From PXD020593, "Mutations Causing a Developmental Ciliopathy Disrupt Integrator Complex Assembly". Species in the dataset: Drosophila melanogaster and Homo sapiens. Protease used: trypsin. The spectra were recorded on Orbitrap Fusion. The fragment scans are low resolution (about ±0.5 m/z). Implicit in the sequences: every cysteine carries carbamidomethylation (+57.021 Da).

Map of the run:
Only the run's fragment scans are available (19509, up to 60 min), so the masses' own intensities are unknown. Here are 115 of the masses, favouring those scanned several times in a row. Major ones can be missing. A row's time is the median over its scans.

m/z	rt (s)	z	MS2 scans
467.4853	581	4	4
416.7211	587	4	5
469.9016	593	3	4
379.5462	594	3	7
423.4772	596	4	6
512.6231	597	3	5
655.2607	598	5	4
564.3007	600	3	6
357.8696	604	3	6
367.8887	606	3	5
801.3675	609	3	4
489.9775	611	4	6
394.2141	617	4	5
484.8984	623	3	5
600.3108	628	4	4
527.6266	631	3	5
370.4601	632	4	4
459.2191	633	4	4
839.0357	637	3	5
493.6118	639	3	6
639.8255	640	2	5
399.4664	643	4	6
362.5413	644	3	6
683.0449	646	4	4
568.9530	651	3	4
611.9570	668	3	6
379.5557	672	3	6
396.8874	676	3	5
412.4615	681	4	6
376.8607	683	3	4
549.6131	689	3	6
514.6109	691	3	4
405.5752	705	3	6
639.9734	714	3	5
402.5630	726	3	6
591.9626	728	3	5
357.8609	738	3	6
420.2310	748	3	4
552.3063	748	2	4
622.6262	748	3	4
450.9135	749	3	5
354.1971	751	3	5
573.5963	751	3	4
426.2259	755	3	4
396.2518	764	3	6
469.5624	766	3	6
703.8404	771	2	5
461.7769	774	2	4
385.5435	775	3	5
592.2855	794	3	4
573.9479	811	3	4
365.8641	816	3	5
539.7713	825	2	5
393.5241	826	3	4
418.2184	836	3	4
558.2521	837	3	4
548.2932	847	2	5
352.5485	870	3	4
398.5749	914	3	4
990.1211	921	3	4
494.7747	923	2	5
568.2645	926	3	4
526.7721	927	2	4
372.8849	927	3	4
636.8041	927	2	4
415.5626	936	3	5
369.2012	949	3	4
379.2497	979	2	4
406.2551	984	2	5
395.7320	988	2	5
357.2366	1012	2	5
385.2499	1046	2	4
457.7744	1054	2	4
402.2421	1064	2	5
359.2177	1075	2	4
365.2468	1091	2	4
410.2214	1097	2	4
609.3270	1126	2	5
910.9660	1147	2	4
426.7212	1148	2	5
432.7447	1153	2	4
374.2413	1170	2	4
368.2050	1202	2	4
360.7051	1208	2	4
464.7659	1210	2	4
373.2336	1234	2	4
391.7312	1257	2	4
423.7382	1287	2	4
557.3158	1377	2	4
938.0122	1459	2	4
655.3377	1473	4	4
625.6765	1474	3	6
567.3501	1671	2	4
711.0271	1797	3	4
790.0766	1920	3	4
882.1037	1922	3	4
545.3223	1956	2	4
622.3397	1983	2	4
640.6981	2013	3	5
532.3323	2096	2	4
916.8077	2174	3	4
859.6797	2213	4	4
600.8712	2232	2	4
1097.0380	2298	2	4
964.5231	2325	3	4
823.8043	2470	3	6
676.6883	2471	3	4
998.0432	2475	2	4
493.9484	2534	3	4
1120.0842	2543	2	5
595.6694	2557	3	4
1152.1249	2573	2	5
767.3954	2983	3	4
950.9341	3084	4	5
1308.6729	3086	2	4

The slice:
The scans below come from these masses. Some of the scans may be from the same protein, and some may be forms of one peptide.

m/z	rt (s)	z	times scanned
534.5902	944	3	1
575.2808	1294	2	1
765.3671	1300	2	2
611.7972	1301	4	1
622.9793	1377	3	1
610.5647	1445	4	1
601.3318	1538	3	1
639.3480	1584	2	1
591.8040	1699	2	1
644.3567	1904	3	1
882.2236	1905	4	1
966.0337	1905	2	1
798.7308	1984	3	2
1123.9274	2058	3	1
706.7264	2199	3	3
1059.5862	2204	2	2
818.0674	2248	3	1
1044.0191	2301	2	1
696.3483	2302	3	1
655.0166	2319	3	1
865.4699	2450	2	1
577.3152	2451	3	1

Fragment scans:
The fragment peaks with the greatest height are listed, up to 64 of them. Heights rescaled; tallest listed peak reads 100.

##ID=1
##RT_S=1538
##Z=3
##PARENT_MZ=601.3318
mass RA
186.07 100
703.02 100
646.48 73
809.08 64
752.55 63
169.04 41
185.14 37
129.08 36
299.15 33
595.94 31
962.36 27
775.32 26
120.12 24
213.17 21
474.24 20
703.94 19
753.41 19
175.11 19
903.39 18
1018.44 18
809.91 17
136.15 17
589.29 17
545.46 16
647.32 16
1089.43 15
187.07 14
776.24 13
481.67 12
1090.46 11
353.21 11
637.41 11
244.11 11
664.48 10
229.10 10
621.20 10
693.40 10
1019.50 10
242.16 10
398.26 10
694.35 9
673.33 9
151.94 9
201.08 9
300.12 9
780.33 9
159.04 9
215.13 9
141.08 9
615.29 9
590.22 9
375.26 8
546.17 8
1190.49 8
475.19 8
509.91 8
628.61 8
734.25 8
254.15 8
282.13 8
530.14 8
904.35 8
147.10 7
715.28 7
Best candidate: GQLVITTADKWDVLSR (prob. 99%)
Protein: U5 small nuclear ribonucleoprotein 200 kDa helicase (Brr2, Q9VUV9, Drosophila melanogaster)
Peaks accounted for: 159.04 imm W | 169.04 b(2)-NH3 | 175.11 y(1) | 186.07 b(2) | 244.11 y(2)-H2O | 282.13 b(3)-NH3 | 299.15 b(3) | 375.26 y(3) | 398.26 b(4) | 474.24 y(4) | 475.19 y(4) iso1 | 509.91 y(8)++ | 545.46 y(9)++ | 589.29 y(5) | 590.22 y(5) iso1 | 595.94 y(10)++ | 637.41 y(11)-H2O++ | 646.48 y(11)++ | 703.02 y(12)++ | 752.55 y(13)++ | 775.32 y(6) | 776.24 y(6) iso1 | 809.08 y(14)++ | 903.39 y(7) | 904.35 y(7) iso1 | 1018.44 y(8) | 1019.50 y(8) iso1 | 1089.43 y(9) | 1090.46 y(9) iso1 | 1190.49 y(10)

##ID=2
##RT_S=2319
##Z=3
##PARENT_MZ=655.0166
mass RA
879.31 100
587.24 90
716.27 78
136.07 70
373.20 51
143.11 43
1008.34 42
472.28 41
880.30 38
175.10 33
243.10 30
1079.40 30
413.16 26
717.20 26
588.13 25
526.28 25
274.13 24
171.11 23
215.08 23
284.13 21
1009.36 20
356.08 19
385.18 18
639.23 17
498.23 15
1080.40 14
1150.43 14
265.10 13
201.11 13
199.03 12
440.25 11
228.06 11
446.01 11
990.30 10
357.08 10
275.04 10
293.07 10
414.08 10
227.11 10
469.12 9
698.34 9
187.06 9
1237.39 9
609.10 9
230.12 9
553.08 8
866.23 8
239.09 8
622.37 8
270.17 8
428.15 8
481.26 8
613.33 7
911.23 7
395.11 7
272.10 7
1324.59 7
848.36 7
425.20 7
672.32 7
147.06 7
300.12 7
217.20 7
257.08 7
Best candidate: GLLEIISSAAEYEDVVVR (prob. 99%)
Protein: U5 small nuclear ribonucleoprotein 200 kDa helicase (Brr2, Q9VUV9, Drosophila melanogaster)
Peaks accounted for: 136.07 imm Y | 143.11 a(2) | 171.11 b(2) | 175.10 y(1) | 187.06 y(3)++ | 257.08 y(2)-NH3 | 274.13 y(2) | 284.13 b(3) | 356.08 y(3)-NH3 | 373.20 y(3) | 385.18 a(4) | 395.11 b(4)-H2O | 413.16 b(4) | 414.08 b(4) iso1 | 440.25 y(7)++ | 469.12 b(10)-H2O++ | 472.28 y(4) | 498.23 a(5) | 526.28 b(5) | 587.24 y(5) | 588.13 y(5) iso1 | 639.23 b(6) | 698.34 y(6)-H2O or a(7) | 716.27 y(6) | 717.20 y(6) iso1 | 879.31 y(7) | 880.30 y(7) iso1 | 1008.34 y(8) | 1009.36 y(8) iso1 | 1079.40 y(9) | 1080.40 y(9) iso1 | 1150.43 y(10) | 1237.39 y(11) | 1324.59 y(12)

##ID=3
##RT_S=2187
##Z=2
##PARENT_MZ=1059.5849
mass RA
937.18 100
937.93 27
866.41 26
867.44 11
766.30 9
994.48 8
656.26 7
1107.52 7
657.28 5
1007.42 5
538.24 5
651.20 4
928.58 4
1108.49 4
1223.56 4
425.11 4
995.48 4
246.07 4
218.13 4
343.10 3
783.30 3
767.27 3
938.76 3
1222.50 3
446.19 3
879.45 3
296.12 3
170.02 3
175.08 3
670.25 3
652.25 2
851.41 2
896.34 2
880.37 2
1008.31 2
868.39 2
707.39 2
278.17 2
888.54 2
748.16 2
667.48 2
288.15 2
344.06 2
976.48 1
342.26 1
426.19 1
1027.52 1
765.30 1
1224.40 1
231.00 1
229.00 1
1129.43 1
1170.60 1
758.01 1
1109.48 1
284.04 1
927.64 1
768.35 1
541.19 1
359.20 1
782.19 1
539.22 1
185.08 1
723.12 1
Best candidate: NMPPTELLDLQPLPISALR (prob. 99%)
Protein: U5 small nuclear ribonucleoprotein 200 kDa helicase (Brr2, Q9VUV9, Drosophila melanogaster)
Peaks accounted for: 175.08 y(1) | 218.13 a(2) | 246.07 b(2) | 343.10 b(3) | 446.19 y(4) | 656.26 y(6) | 670.25 b(6) | 766.30 b(7)-NH3 | 767.27 b(7)-NH3 iso1 | 783.30 b(7) | 866.41 y(8) | 867.44 y(8) iso1 | 896.34 b(8) | 937.18 y(17)++ | 994.48 y(9) | 995.48 y(9) iso1 | 1222.50 y(11)

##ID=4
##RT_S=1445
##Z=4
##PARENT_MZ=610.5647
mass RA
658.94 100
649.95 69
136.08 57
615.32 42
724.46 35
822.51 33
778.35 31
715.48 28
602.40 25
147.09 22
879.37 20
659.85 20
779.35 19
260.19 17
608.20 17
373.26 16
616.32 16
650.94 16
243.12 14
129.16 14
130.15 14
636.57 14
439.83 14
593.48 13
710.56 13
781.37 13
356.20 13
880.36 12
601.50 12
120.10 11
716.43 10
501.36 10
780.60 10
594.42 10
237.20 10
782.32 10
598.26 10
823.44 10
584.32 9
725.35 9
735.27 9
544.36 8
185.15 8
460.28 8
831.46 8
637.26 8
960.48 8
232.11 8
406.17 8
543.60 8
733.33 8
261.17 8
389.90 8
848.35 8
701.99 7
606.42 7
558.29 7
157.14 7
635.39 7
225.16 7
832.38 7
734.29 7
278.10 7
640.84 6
Best candidate: IASHYYLTHETMLTYNQLLK (prob. 99%)
Protein: U5 small nuclear ribonucleoprotein 200 kDa helicase (Brr2, Q9VUV9, Drosophila melanogaster)
Peaks accounted for: 136.08 imm Y | 147.09 y(1) | 157.14 a(2) | 185.15 b(2) | 243.12 y(2)-NH3 | 260.19 y(2) | 356.20 y(3)-NH3 | 373.26 y(3) | 389.90 y(6)++ | 501.36 y(4) | 608.20 b(10)++ | 615.32 y(5) | 616.32 y(5) iso1 | 649.95 b(11)-H2O++ | 658.94 b(11)++ | 715.48 b(12)-H2O++ | 724.46 b(12)++ | 735.27 b(6) | 778.35 y(6) | 779.35 y(6) iso1 | 781.37 b(13)++ | 822.51 b(14)-H2O++ | 831.46 b(14)++ | 848.35 b(7) | 879.37 y(7) | 880.36 y(7) iso1

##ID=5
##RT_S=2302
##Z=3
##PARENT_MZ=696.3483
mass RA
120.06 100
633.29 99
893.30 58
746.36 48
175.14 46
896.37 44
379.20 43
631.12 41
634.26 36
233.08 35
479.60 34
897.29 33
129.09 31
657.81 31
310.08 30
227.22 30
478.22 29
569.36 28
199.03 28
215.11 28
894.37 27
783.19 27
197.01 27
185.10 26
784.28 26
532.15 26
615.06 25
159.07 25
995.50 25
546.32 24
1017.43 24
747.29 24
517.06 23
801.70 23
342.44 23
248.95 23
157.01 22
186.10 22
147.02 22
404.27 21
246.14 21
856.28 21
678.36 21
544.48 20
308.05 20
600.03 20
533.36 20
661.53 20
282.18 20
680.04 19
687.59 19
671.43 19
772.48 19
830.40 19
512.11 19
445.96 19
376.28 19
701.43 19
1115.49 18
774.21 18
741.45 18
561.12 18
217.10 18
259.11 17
Best candidate: LEGFALMSDMVFITQSAAR (prob. 99%)
Protein: U5 small nuclear ribonucleoprotein 200 kDa helicase (Brr2, Q9VUV9, Drosophila melanogaster)
Peaks accounted for: 120.06 imm F | 157.01 y(1)-H2O | 159.07 y(3)++ | 175.14 y(1) | 215.11 a(2) | 246.14 y(2) | 282.18 b(3)-H2O | 404.27 y(4) | 532.15 y(5) | 631.12 b(6) | 633.29 y(6) | 634.26 y(6) iso1 | 671.43 b(12)++ | 746.36 y(7) | 747.29 y(7) iso1 | 893.30 y(8)

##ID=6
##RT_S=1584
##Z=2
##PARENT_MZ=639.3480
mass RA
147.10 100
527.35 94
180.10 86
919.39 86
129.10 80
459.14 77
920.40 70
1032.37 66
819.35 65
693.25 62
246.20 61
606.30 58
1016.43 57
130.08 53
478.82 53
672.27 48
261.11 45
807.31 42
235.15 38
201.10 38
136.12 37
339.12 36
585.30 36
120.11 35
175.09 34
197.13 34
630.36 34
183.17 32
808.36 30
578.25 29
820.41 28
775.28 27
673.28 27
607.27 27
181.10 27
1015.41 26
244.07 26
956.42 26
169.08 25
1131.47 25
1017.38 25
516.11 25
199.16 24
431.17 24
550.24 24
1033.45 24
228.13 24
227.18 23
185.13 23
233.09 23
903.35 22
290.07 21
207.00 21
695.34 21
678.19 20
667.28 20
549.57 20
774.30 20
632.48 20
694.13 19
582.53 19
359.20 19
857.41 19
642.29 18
Best candidate: [Gln->pyro-Glu]-QLPHFSPEIVK (prob. 99%)
Protein: U5 small nuclear ribonucleoprotein 200 kDa helicase (Brr2, Q9VUV9, Drosophila melanogaster)
Peaks accounted for: 120.11 imm F | 129.10 y(1)-H2O | 147.10 y(1) | 197.13 a(2) | 207.00 b(2)-H2O | 228.13 y(2)-H2O | 246.20 y(2) | 359.20 y(3) | 431.17 a(4) | 459.14 b(4) | 478.82 y(8)++ | 527.35 y(9)++ | 578.25 a(5) | 585.30 y(5) | 606.30 b(5) | 607.27 b(5) iso1 | 630.36 precursor-H2O++ | 672.27 y(6) | 673.28 y(6) iso1 | 693.25 b(6) | 694.13 b(6) iso1 | 819.35 y(7) | 820.41 y(7) iso1 | 919.39 b(8) | 956.42 y(8) | 1015.41 b(9)-NH3 | 1032.37 b(9) | 1033.45 b(9) iso1 | 1131.47 b(10)

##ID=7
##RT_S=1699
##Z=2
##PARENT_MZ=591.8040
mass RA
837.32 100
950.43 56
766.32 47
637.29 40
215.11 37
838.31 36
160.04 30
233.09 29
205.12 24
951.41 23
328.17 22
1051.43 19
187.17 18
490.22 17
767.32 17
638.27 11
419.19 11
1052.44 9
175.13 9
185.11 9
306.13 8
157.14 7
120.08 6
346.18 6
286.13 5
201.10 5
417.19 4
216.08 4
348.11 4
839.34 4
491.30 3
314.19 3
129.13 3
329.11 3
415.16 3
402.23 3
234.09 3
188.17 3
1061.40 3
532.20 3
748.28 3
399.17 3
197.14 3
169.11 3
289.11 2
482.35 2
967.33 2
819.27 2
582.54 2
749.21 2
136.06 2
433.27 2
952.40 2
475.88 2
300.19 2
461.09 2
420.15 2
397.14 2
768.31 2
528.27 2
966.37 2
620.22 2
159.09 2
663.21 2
Best candidate: MTIAEFAIMR (prob. 99%)
Protein: U5 small nuclear ribonucleoprotein 200 kDa helicase (Brr2, Q9VUV9, Drosophila melanogaster)
Peaks accounted for: 120.08 imm F | 157.14 y(1)-H2O | 175.13 y(1) | 205.12 a(2) | 215.11 b(2)-H2O | 233.09 b(2) | 289.11 y(2)-NH3 | 306.13 y(2) | 328.17 b(3)-H2O | 346.18 b(3) | 399.17 b(4)-H2O | 402.23 y(3)-NH3 | 417.19 b(4) | 419.19 y(3) | 420.15 y(3) iso1 | 475.88 y(8)++ | 490.22 y(4) | 491.30 y(4) iso1 | 528.27 b(5)-H2O | 637.29 y(5) | 638.27 y(5) iso1 | 748.28 y(6)-H2O | 766.32 y(6) | 767.32 y(6) iso1 | 819.27 y(7)-H2O | 837.32 y(7) | 838.31 y(7) iso1 | 950.43 y(8) | 951.41 y(8) iso1 | 1051.43 y(9) | 1052.44 y(9) iso1

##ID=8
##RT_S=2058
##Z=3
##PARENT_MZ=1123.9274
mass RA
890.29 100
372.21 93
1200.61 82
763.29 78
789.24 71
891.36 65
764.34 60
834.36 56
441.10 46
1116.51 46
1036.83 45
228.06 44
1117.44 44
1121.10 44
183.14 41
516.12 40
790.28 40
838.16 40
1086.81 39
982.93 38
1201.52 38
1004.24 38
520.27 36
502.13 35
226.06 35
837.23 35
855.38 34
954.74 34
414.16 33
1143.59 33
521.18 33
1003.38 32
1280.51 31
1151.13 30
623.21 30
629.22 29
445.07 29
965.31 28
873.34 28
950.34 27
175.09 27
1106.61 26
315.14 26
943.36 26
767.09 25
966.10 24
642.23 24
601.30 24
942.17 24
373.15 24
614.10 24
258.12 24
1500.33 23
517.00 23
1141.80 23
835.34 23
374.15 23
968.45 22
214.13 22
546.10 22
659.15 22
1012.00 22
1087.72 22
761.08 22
Best candidate: INSGSTVNVVVQLEREDEVTGPVIAPFFPQK (prob. 90%)
Protein: U5 small nuclear ribonucleoprotein 200 kDa helicase (Brr2, Q9VUV9, Drosophila melanogaster)
Peaks accounted for: 228.06 b(2) | 258.12 y(2)-NH3 | 315.14 b(3) | 372.21 y(3) | 373.15 y(3) iso1 | 441.10 b(5)-H2O | 601.30 y(11)++ | 642.23 b(7)-NH3 | 659.15 b(7) | 763.29 y(6) | 834.36 y(7) | 835.34 y(7) iso1 | 943.36 a(10) | 965.31 y(17)++ or y(26)-H2O+++ | 1086.81 y(19)++ | 1143.59 y(10) | 1200.61 y(11) | 1201.52 y(11) iso1

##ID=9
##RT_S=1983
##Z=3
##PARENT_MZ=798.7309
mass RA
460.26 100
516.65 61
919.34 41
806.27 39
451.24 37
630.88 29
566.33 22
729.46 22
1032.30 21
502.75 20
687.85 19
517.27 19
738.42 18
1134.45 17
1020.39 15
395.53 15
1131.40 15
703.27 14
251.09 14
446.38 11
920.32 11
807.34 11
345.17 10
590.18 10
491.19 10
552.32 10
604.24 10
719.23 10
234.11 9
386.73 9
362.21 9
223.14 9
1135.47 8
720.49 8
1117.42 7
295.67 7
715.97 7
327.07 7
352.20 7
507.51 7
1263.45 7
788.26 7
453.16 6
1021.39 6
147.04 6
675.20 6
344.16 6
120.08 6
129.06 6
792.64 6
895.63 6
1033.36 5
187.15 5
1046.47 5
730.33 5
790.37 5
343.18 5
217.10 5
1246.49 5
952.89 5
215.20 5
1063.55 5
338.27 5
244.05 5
Best candidate: HLSDHLSELVENTLSDLEQSK (prob. 99%)
Protein: U5 small nuclear ribonucleoprotein 200 kDa helicase (Brr2, Q9VUV9, Drosophila melanogaster)
Peaks accounted for: 129.06 y(1)-H2O | 147.04 y(1) | 217.10 y(2)-NH3 | 223.14 a(2) | 234.11 y(2) | 251.09 b(2) | 295.67 b(5)++ | 344.16 y(3)-H2O | 345.17 y(3)-NH3 | 352.20 b(6)++ | 362.21 y(3) | 395.53 b(7)++ | 451.24 b(8)-H2O++ | 453.16 b(4) | 460.26 b(8)++ or y(8)++ | 491.19 y(4) | 516.65 b(9)++ | 566.33 b(10)++ | 590.18 b(5) | 604.24 y(5) | 630.88 b(11)++ | 687.85 b(12)++ | 703.27 b(6) | 719.23 y(6) | 729.46 b(13)-H2O++ or y(13)-H2O++ | 738.42 y(13)++ or b(13)++ | 788.26 y(7)-H2O | 790.37 b(7) | 792.64 precursor-H2O+++ | 806.27 y(7) | 807.34 y(7) iso1 | 919.34 y(8) or b(8) | 952.89 b(17)++ | 1020.39 y(9) | 1021.39 y(9) iso1 | 1032.30 b(9) | 1033.36 b(9) iso1 | 1063.55 y(19)-H2O++ | 1117.42 y(10)-NH3 | 1131.40 b(10) | 1134.45 y(10) | 1135.47 y(10) iso1 | 1246.49 y(11)-NH3 | 1263.45 y(11)

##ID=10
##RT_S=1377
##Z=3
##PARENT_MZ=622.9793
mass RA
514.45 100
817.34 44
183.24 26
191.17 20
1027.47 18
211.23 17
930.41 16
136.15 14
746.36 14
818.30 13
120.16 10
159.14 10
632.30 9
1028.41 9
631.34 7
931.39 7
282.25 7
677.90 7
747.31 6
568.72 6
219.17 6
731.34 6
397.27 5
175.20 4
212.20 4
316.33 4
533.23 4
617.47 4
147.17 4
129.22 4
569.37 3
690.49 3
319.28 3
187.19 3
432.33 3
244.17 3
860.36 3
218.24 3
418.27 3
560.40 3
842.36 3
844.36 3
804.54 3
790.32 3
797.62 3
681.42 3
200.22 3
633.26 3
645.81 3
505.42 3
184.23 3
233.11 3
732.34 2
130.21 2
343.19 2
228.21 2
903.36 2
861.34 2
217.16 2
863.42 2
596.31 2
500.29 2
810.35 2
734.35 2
Best candidate: YPNIELNYEVVDKDR (prob. 90%)
Protein: U5 small nuclear ribonucleoprotein 200 kDa helicase (Brr2, Q9VUV9, Drosophila melanogaster)
Peaks accounted for: 136.15 imm Y | 175.20 y(1) | 233.11 a(2) | 418.27 y(3) | 533.23 y(4) | 632.30 y(5) | 633.26 y(5) iso1 | 690.49 y(11)++ | 731.34 y(6) | 732.34 y(6) iso1 | 844.36 b(7) | 860.36 y(7) | 861.34 y(7) iso1

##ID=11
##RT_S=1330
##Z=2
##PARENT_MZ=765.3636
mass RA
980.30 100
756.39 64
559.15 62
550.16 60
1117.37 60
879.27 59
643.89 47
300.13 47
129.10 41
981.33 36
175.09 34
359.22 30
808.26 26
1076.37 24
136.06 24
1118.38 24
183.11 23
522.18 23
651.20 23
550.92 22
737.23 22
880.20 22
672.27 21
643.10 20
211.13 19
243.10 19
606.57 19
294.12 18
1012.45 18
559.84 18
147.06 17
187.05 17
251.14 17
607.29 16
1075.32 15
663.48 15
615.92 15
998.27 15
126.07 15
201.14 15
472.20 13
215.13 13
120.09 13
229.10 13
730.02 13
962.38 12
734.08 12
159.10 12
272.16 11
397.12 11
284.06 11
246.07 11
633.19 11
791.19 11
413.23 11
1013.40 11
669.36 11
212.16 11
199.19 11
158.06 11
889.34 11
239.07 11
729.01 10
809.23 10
Best candidate: ADLLHTAACCLER (prob. 99%)
Protein: U5 small nuclear ribonucleoprotein 200 kDa helicase (Brr2, Q9VUV9, Drosophila melanogaster)
Peaks accounted for: 175.09 y(1) | 187.05 b(2) | 272.16 a(3) | 300.13 b(3) | 413.23 b(4) | 522.18 a(5) | 550.16 b(5) | 559.15 y(9)++ or y(4)-H2O | 615.92 y(10)++ | 633.19 b(6)-H2O | 651.20 b(6) | 672.27 y(11)++ | 730.02 y(12)++ | 737.23 y(5) | 756.39 precursor-H2O++ | 791.19 y(6)-NH3 | 808.26 y(6) | 809.23 y(6) iso1 | 879.27 y(7) | 880.20 y(7) iso1 | 980.30 y(8) | 981.33 y(8) iso1 | 1117.37 y(9) | 1118.38 y(9) iso1

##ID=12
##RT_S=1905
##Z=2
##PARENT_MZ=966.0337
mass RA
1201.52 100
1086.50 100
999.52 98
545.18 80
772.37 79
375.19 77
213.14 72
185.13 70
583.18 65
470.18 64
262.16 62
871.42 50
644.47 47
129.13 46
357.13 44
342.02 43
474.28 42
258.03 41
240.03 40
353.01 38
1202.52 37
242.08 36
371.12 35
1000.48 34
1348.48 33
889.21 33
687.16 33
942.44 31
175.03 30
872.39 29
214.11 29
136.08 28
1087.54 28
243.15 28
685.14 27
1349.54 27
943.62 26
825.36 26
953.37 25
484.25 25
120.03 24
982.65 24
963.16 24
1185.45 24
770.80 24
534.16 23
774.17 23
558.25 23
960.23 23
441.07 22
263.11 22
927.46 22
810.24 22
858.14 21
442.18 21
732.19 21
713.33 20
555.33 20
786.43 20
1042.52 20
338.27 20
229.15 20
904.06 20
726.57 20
Best candidate: LVEQLFDSGAVQVAVISR (prob. 99%)
Protein: U5 small nuclear ribonucleoprotein 200 kDa helicase (Brr2, Q9VUV9, Drosophila melanogaster)
Peaks accounted for: 120.03 imm F | 175.03 y(1) | 185.13 a(2) | 213.14 b(2) | 262.16 y(2) | 342.02 b(3) | 375.19 y(3) | 470.18 b(4) | 474.28 y(4) | 545.18 y(5) | 555.33 a(5) | 583.18 b(5) | 644.47 y(6) | 713.33 b(6)-NH3 | 772.37 y(7) | 786.43 y(15)-H2O++ | 871.42 y(8) | 872.39 y(8) iso1 | 942.44 y(9) | 999.52 y(10) | 1000.48 y(10) iso1 | 1042.52 b(10)-H2O | 1086.50 y(11) | 1087.54 y(11) iso1 | 1201.52 y(12) | 1202.52 y(12) iso1 | 1348.48 y(13) | 1349.54 y(13) iso1

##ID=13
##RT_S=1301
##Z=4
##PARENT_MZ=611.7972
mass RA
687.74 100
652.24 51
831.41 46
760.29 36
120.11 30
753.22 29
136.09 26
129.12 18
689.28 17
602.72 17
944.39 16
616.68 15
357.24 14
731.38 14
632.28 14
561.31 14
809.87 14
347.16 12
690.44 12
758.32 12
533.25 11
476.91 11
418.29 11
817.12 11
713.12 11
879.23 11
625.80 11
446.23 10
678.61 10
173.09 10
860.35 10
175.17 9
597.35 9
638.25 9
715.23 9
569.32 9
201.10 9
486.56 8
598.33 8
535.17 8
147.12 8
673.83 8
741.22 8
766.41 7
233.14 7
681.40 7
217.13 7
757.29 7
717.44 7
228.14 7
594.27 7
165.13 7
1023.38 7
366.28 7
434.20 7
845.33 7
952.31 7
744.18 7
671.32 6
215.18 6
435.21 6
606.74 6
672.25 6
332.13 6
Against scan 10, the neutral mass is about 577.24 Da heavier. The peaks in common include scan 10's y(1), y(3), y(4), y(5), y(6) and y(7).
Best candidate: FCNRYPNIELNYEVVDKDR (prob. 99%)
Protein: U5 small nuclear ribonucleoprotein 200 kDa helicase (Brr2, Q9VUV9, Drosophila melanogaster)
Peaks accounted for: 120.11 imm F | 136.09 imm Y | 175.17 y(1) | 366.28 y(6)++ | 418.29 y(3) | 476.91 b(7)++ | 533.25 y(4) | 569.32 y(9)++ | 625.80 y(10)++ | 632.28 y(5) | 681.40 y(11)-H2O++ | 731.38 y(6) | 741.22 b(5) | 860.35 y(7) | 952.31 b(7) | 1023.38 y(8)

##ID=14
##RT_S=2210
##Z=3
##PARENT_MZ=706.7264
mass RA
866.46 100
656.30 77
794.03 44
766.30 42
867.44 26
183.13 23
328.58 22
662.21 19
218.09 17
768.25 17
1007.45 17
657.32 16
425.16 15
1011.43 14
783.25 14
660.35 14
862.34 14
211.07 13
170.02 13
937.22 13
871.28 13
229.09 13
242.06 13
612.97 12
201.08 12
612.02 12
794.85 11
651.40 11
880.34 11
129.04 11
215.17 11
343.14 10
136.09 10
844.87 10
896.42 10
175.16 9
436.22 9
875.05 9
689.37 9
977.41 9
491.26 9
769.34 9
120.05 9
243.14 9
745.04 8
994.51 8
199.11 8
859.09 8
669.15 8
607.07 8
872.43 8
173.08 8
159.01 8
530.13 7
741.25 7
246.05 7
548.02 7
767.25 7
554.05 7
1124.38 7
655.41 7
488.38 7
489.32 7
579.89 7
Same neutral mass as scan 3, in a different charge state and at about the same time. Shared peaks include scan 3's b(3), b(7), b(8), y(1), y(6), y(8), y(9) and y(17)++.
Best candidate: NMPPTELLDLQPLPISALR (prob. 99%)
Protein: U5 small nuclear ribonucleoprotein 200 kDa helicase (Brr2, Q9VUV9, Drosophila melanogaster)
Peaks accounted for: 175.16 y(1) | 218.09 a(2) | 246.05 b(2) | 343.14 b(3) | 612.02 y(11)++ | 656.30 y(6) | 657.32 y(6) iso1 | 766.30 b(7)-NH3 | 767.25 b(7)-NH3 iso1 | 783.25 b(7) | 866.46 y(8) | 867.44 y(8) iso1 | 880.34 b(16)++ | 896.42 b(8) | 937.22 y(17)++ | 994.51 y(9) | 1011.43 b(9) | 1124.38 b(10)

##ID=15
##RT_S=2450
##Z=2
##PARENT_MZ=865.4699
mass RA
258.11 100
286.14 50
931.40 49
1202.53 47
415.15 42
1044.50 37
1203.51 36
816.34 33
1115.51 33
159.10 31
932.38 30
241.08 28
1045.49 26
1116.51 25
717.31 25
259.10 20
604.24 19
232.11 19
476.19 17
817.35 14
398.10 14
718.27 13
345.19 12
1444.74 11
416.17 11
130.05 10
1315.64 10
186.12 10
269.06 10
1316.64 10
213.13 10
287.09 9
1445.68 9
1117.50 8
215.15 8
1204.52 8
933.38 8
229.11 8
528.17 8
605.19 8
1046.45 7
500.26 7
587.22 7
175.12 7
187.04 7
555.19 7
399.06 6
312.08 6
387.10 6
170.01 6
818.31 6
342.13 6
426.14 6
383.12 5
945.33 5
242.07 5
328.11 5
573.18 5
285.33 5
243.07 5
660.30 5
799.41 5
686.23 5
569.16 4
Best candidate: WVELSALDVLQMLGR (prob. 99%)
Protein: U5 small nuclear ribonucleoprotein 200 kDa helicase (Brr2, Q9VUV9, Drosophila melanogaster)
Peaks accounted for: 175.12 y(1) | 232.11 y(2) | 258.11 a(2) | 269.06 b(2)-NH3 | 286.14 b(2) | 328.11 y(3)-NH3 | 345.19 y(3) | 387.10 a(3) | 398.10 b(3)-NH3 | 415.15 b(3) | 416.17 b(3) iso1 | 476.19 y(4) | 500.26 a(4) | 528.17 b(4) | 604.24 y(5) | 605.19 y(5) iso1 | 686.23 b(6) | 717.31 y(6) | 718.27 y(6) iso1 | 816.34 y(7) | 817.35 y(7) iso1 | 931.40 y(8) | 932.38 y(8) iso1 | 1044.50 y(9) | 1045.49 y(9) iso1 | 1115.51 y(10) | 1116.51 y(10) iso1 | 1202.53 y(11) | 1203.51 y(11) iso1 | 1315.64 y(12) | 1316.64 y(12) iso1 | 1444.74 y(13) | 1445.68 y(13) iso1

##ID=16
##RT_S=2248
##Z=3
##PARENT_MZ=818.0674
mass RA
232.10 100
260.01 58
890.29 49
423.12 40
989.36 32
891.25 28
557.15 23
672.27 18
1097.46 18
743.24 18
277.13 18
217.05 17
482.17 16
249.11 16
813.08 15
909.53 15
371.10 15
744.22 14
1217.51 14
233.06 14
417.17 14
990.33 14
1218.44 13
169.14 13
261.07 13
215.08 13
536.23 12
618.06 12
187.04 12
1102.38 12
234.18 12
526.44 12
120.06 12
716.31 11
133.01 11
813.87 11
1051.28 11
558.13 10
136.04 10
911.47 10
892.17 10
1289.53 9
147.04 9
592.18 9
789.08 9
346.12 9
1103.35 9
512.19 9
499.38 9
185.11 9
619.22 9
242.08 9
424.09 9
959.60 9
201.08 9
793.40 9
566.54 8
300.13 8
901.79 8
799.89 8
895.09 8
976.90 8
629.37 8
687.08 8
Best candidate: CVYLVSEEALADLVFADWHSK (prob. 99%)
Protein: U5 small nuclear ribonucleoprotein 200 kDa helicase (Brr2, Q9VUV9, Drosophila melanogaster)
Peaks accounted for: 120.06 imm F | 133.01 a(1) | 136.04 imm Y | 147.04 y(1) | 217.05 y(2)-NH3 | 232.10 a(2) | 242.08 b(2)-H2O | 260.01 b(2) | 371.10 y(3) | 423.12 b(3) | 424.09 b(3) iso1 | 536.23 b(4) | 557.15 y(4) | 558.13 y(4) iso1 | 672.27 y(5) | 743.24 y(6) | 890.29 y(7) | 891.25 y(7) iso1 | 909.53 y(16)++ | 989.36 y(8) | 990.33 y(8) iso1 | 1051.28 b(9) | 1097.46 y(19)++ | 1102.38 y(9) | 1103.35 y(9) iso1 | 1217.51 y(10) | 1218.44 y(10) iso1

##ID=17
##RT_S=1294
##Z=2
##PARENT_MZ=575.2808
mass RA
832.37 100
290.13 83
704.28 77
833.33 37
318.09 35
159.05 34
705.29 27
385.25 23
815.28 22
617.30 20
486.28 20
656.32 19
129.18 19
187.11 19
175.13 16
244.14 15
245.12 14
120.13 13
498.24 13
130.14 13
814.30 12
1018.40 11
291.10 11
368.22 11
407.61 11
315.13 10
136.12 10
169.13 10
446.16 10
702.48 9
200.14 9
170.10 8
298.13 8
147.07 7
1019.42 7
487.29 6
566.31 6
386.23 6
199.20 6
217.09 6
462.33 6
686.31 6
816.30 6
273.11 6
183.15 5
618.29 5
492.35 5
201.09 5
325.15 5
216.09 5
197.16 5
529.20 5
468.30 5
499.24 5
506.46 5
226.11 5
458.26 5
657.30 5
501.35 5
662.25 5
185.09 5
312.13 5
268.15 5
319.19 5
Best candidate: MWQSMTPLR (prob. 99%)
Protein: U5 small nuclear ribonucleoprotein 200 kDa helicase (Brr2, Q9VUV9, Drosophila melanogaster)
Peaks accounted for: 159.05 imm W | 175.13 y(1) | 244.14 y(4)++ | 290.13 a(2) | 318.09 b(2) | 368.22 y(3)-NH3 | 385.25 y(3) | 386.23 y(3) iso1 | 446.16 b(3) | 468.30 y(4)-H2O | 486.28 y(4) | 487.29 y(4) iso1 | 566.31 precursor-H2O++ | 617.30 y(5) | 618.29 y(5) iso1 | 686.31 y(6)-H2O | 704.28 y(6) | 705.29 y(6) iso1 | 814.30 y(7)-H2O | 815.28 y(7)-NH3 | 816.30 y(7)-NH3 iso1 | 832.37 y(7) | 833.33 y(7) iso1 | 1018.40 y(8) | 1019.42 y(8) iso1

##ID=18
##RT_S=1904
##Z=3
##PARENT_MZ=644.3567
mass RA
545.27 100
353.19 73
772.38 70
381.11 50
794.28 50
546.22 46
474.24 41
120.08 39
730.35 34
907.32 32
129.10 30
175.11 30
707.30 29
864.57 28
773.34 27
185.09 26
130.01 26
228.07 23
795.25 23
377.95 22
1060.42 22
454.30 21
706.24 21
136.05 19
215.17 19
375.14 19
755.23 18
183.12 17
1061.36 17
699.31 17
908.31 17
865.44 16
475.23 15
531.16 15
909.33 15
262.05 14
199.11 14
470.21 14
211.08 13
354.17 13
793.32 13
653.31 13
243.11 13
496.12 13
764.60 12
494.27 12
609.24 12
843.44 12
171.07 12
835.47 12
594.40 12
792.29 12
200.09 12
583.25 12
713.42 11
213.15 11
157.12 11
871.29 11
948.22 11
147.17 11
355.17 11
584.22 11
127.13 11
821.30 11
The same neutral mass as scan 12, at another charge and at about the same time. The peaks in common include scan 12's b(4), b(5), y(1), y(2), y(3), y(4), y(5) and y(7).
Best candidate: LVEQLFDSGAVQVAVISR (prob. 99%)
Protein: U5 small nuclear ribonucleoprotein 200 kDa helicase (Brr2, Q9VUV9, Drosophila melanogaster)
Peaks accounted for: 120.08 imm F | 175.11 y(1) | 185.09 a(2) | 213.15 b(2) | 262.05 y(2) | 375.14 y(3) | 470.21 b(4) | 474.24 y(4) | 475.23 y(4) iso1 | 545.27 y(5) | 546.22 y(5) iso1 | 583.25 b(5) | 730.35 b(6) | 772.38 y(7) | 773.34 y(7) iso1 | 835.47 b(16)++ | 1060.42 b(10) | 1061.36 b(10) iso1

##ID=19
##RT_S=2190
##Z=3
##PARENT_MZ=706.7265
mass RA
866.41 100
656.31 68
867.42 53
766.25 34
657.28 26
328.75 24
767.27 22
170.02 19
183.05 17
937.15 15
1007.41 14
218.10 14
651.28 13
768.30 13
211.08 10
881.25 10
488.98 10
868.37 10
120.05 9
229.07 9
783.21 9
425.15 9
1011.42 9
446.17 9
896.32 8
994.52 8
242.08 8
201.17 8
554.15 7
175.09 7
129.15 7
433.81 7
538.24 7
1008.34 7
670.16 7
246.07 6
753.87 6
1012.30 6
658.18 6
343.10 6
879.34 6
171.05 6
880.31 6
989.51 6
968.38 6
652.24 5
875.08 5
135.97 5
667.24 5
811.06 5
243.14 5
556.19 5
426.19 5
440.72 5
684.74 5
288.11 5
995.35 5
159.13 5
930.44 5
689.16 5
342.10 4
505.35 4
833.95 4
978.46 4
The same precursor as scan 14 and at about the same time. The peaks in common include that scan's b(7), b(8), b(9), y(1), y(6), y(8), y(9) and y(17)++.
Best candidate: NMPPTELLDLQPLPISALR (prob. 99%)
Protein: U5 small nuclear ribonucleoprotein 200 kDa helicase (Brr2, Q9VUV9, Drosophila melanogaster)
Peaks accounted for: 175.09 y(1) | 246.07 b(2) | 288.11 y(2) | 328.75 y(6)++ | 342.10 y(3)-NH3 | 343.10 b(3) | 433.81 y(8)++ | 446.17 y(4) | 656.31 y(6) | 657.28 y(6) iso1 | 670.16 b(6) | 766.25 b(7)-NH3 | 783.21 b(7) | 866.41 y(8) | 867.42 y(8) iso1 | 896.32 b(8) | 937.15 y(17)++ | 994.52 y(9) | 995.35 y(9) iso1 | 1011.42 b(9) | 1012.30 b(9) iso1

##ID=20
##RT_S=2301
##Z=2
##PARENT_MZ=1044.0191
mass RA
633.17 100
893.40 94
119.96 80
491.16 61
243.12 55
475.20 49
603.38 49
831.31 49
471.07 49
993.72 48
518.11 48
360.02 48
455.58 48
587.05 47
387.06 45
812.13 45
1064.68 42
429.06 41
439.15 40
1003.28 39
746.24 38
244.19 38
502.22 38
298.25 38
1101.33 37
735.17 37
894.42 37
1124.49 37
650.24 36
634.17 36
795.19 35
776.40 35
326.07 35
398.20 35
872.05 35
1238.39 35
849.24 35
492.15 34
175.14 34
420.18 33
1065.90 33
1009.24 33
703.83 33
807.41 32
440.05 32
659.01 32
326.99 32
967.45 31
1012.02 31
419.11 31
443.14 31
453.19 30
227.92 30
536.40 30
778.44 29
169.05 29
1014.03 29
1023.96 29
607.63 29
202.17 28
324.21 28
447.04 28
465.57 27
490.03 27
The same neutral mass as scan 5, in a different charge state and at about the same time. Shared peaks include that scan's y(6), y(7) and y(8).
Best candidate: LEGFALMSDMVFITQSAAR (prob. 99%)
Protein: U5 small nuclear ribonucleoprotein 200 kDa helicase (Brr2, Q9VUV9, Drosophila melanogaster)
Peaks accounted for: 119.96 imm F | 227.92 y(2)-H2O | 243.12 b(2) | 429.06 b(4)-H2O | 447.04 b(4) | 490.03 a(5) | 518.11 b(5) | 633.17 y(6) | 634.17 y(6) iso1 | 746.24 y(7) | 831.31 b(8)-H2O | 849.24 b(8) | 893.40 y(8) | 894.42 y(8) iso1 | 1238.39 y(11)

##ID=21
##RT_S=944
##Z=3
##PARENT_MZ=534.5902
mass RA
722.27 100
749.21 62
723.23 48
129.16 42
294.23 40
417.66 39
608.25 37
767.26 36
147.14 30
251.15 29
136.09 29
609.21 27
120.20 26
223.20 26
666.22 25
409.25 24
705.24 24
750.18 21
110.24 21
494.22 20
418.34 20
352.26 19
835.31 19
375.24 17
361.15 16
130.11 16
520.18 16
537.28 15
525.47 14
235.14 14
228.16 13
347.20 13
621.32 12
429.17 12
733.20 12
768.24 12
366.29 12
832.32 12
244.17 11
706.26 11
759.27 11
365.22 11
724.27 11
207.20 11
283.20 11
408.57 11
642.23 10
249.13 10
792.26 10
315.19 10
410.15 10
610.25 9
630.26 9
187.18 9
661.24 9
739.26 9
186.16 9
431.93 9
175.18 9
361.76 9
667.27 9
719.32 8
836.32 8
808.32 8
Best candidate: HINEDGTINAQDFK (prob. 99%)
Protein: U5 small nuclear ribonucleoprotein 200 kDa helicase (Brr2, Q9VUV9, Drosophila melanogaster)
Peaks accounted for: 147.14 y(1) | 251.15 b(2) | 294.23 y(2) | 361.76 y(6)++ | 365.22 b(3) | 409.25 y(3) | 418.34 y(7)++ | 494.22 b(4) | 520.18 y(4)-NH3 | 537.28 y(4) | 608.25 y(5) | 666.22 b(6) | 667.27 b(6) iso1 | 705.24 y(6)-NH3 | 706.26 y(6)-NH3 iso1 | 722.27 y(6) | 723.23 y(6) iso1 | 767.26 b(7) | 768.24 b(7) iso1 | 835.31 y(7) | 836.32 y(7) iso1

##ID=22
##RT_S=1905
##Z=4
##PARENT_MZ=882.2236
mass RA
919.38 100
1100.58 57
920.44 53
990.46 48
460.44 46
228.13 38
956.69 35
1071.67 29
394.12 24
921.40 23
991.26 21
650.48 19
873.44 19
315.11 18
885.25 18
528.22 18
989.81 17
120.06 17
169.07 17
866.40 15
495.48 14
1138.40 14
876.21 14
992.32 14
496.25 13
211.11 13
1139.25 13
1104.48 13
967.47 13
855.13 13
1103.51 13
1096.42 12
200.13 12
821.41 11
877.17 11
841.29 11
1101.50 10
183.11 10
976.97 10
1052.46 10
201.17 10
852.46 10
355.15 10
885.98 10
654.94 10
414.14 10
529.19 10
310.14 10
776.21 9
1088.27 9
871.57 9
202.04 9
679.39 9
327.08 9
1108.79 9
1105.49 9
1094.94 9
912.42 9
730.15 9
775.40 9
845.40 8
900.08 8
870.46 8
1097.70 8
Relative to scan 8, the neutral mass is about 156.10 Da heavier. Shared peaks include that scan's b(2) and b(3). Moved by the same mass: scan 8's y(3) to 528.22 (y(4) here), y(6) to 919.38 (y(7) here), y(7) to 990.46 (y(8) here).
Best candidate: INSGSTVNVVVQLEREDEVTGPVIAPFFPQKR (prob. 90%)
Protein: U5 small nuclear ribonucleoprotein 200 kDa helicase (Brr2, Q9VUV9, Drosophila melanogaster)
Peaks accounted for: 120.06 imm F | 200.13 a(2) | 228.13 b(2) | 315.11 b(3) | 414.14 y(3)-NH3 | 460.44 y(7)++ | 528.22 y(4) | 650.48 y(11)++ | 919.38 y(7) | 920.44 y(7) iso1 | 956.69 y(25)+++ | 989.81 y(26)+++ | 990.46 y(8) | 991.26 y(8) iso1 | 1052.46 b(11)-H2O or y(28)+++ | 1100.58 y(30)+++ | 1103.51 y(9)

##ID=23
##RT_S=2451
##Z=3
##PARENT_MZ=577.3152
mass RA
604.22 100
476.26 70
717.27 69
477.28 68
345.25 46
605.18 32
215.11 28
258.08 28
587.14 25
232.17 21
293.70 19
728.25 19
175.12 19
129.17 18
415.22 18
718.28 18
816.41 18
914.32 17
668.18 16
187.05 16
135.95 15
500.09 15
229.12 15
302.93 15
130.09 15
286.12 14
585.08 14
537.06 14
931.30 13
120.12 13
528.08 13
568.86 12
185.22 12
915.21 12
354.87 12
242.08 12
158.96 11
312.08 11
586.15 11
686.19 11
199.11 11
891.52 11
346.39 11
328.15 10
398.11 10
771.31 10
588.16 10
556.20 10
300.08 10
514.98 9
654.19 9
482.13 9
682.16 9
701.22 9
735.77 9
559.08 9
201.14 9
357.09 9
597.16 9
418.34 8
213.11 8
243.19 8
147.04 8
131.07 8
Same neutral mass as scan 15, in a different charge state and at about the same time. Shared peaks include that scan's b(3), y(1), y(2), y(3), y(4), y(5), y(6) and y(7).
Best candidate: WVELSALDVLQMLGR (prob. 99%)
Protein: U5 small nuclear ribonucleoprotein 200 kDa helicase (Brr2, Q9VUV9, Drosophila melanogaster)
Peaks accounted for: 175.12 y(1) | 215.11 y(2)-NH3 | 232.17 y(2) | 286.12 b(2) | 328.15 y(3)-NH3 | 345.25 y(3) | 415.22 b(3) | 476.26 y(4) | 604.22 y(5) | 605.18 y(5) iso1 | 717.27 y(6) | 718.28 y(6) iso1 | 816.41 y(7)

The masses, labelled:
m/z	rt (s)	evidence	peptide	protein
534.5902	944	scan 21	HINEDGTINAQDFK	Brr2
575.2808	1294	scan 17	MWQSMTPLR	Brr2
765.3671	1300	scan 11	ADLLHTAACCLER	Brr2
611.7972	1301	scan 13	FCNRYPNIELNYEVVDKDR	Brr2
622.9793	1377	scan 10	YPNIELNYEVVDKDR	Brr2
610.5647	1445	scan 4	IASHYYLTHETMLTYNQLLK	Brr2
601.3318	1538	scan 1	GQLVITTADKWDVLSR	Brr2
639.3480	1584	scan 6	[Gln->pyro-Glu]-QLPHFSPEIVK	Brr2
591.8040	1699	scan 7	MTIAEFAIMR	Brr2
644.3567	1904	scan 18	LVEQLFDSGAVQVAVISR	Brr2
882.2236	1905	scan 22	INSGSTVNVVVQLEREDEVTGPVIAPFFPQKR	Brr2
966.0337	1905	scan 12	LVEQLFDSGAVQVAVISR	Brr2
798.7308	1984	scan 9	HLSDHLSELVENTLSDLEQSK	Brr2
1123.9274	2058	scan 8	INSGSTVNVVVQLEREDEVTGPVIAPFFPQK	Brr2
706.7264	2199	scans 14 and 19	NMPPTELLDLQPLPISALR	Brr2
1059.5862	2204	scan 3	NMPPTELLDLQPLPISALR	Brr2
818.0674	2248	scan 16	CVYLVSEEALADLVFADWHSK	Brr2
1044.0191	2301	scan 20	LEGFALMSDMVFITQSAAR	Brr2
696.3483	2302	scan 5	LEGFALMSDMVFITQSAAR	Brr2
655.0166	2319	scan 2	GLLEIISSAAEYEDVVVR	Brr2
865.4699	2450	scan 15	WVELSALDVLQMLGR	Brr2
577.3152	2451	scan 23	WVELSALDVLQMLGR	Brr2

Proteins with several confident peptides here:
- Scans 1, 2, 3, 4, 5, 6, 7, 8, 9, 10, 11, 12, 13, 14, 15, 16, 17, 18, 19, 20, 21, 22 and 23: 18 peptides of U5 small nuclear ribonucleoprotein 200 kDa helicase (Brr2, Q9VUV9, Drosophila melanogaster). These scans cover residues 524-537, 841-855, 954-966, 987-1006, 1072-1090, 1122-1130, 1295-1313, 1357-1366, 1376-1396, 1421-1436, 1630-1647, 1779-1799, 1843-1860, 1966-1976 and 2014-2064 of its 2142 residues.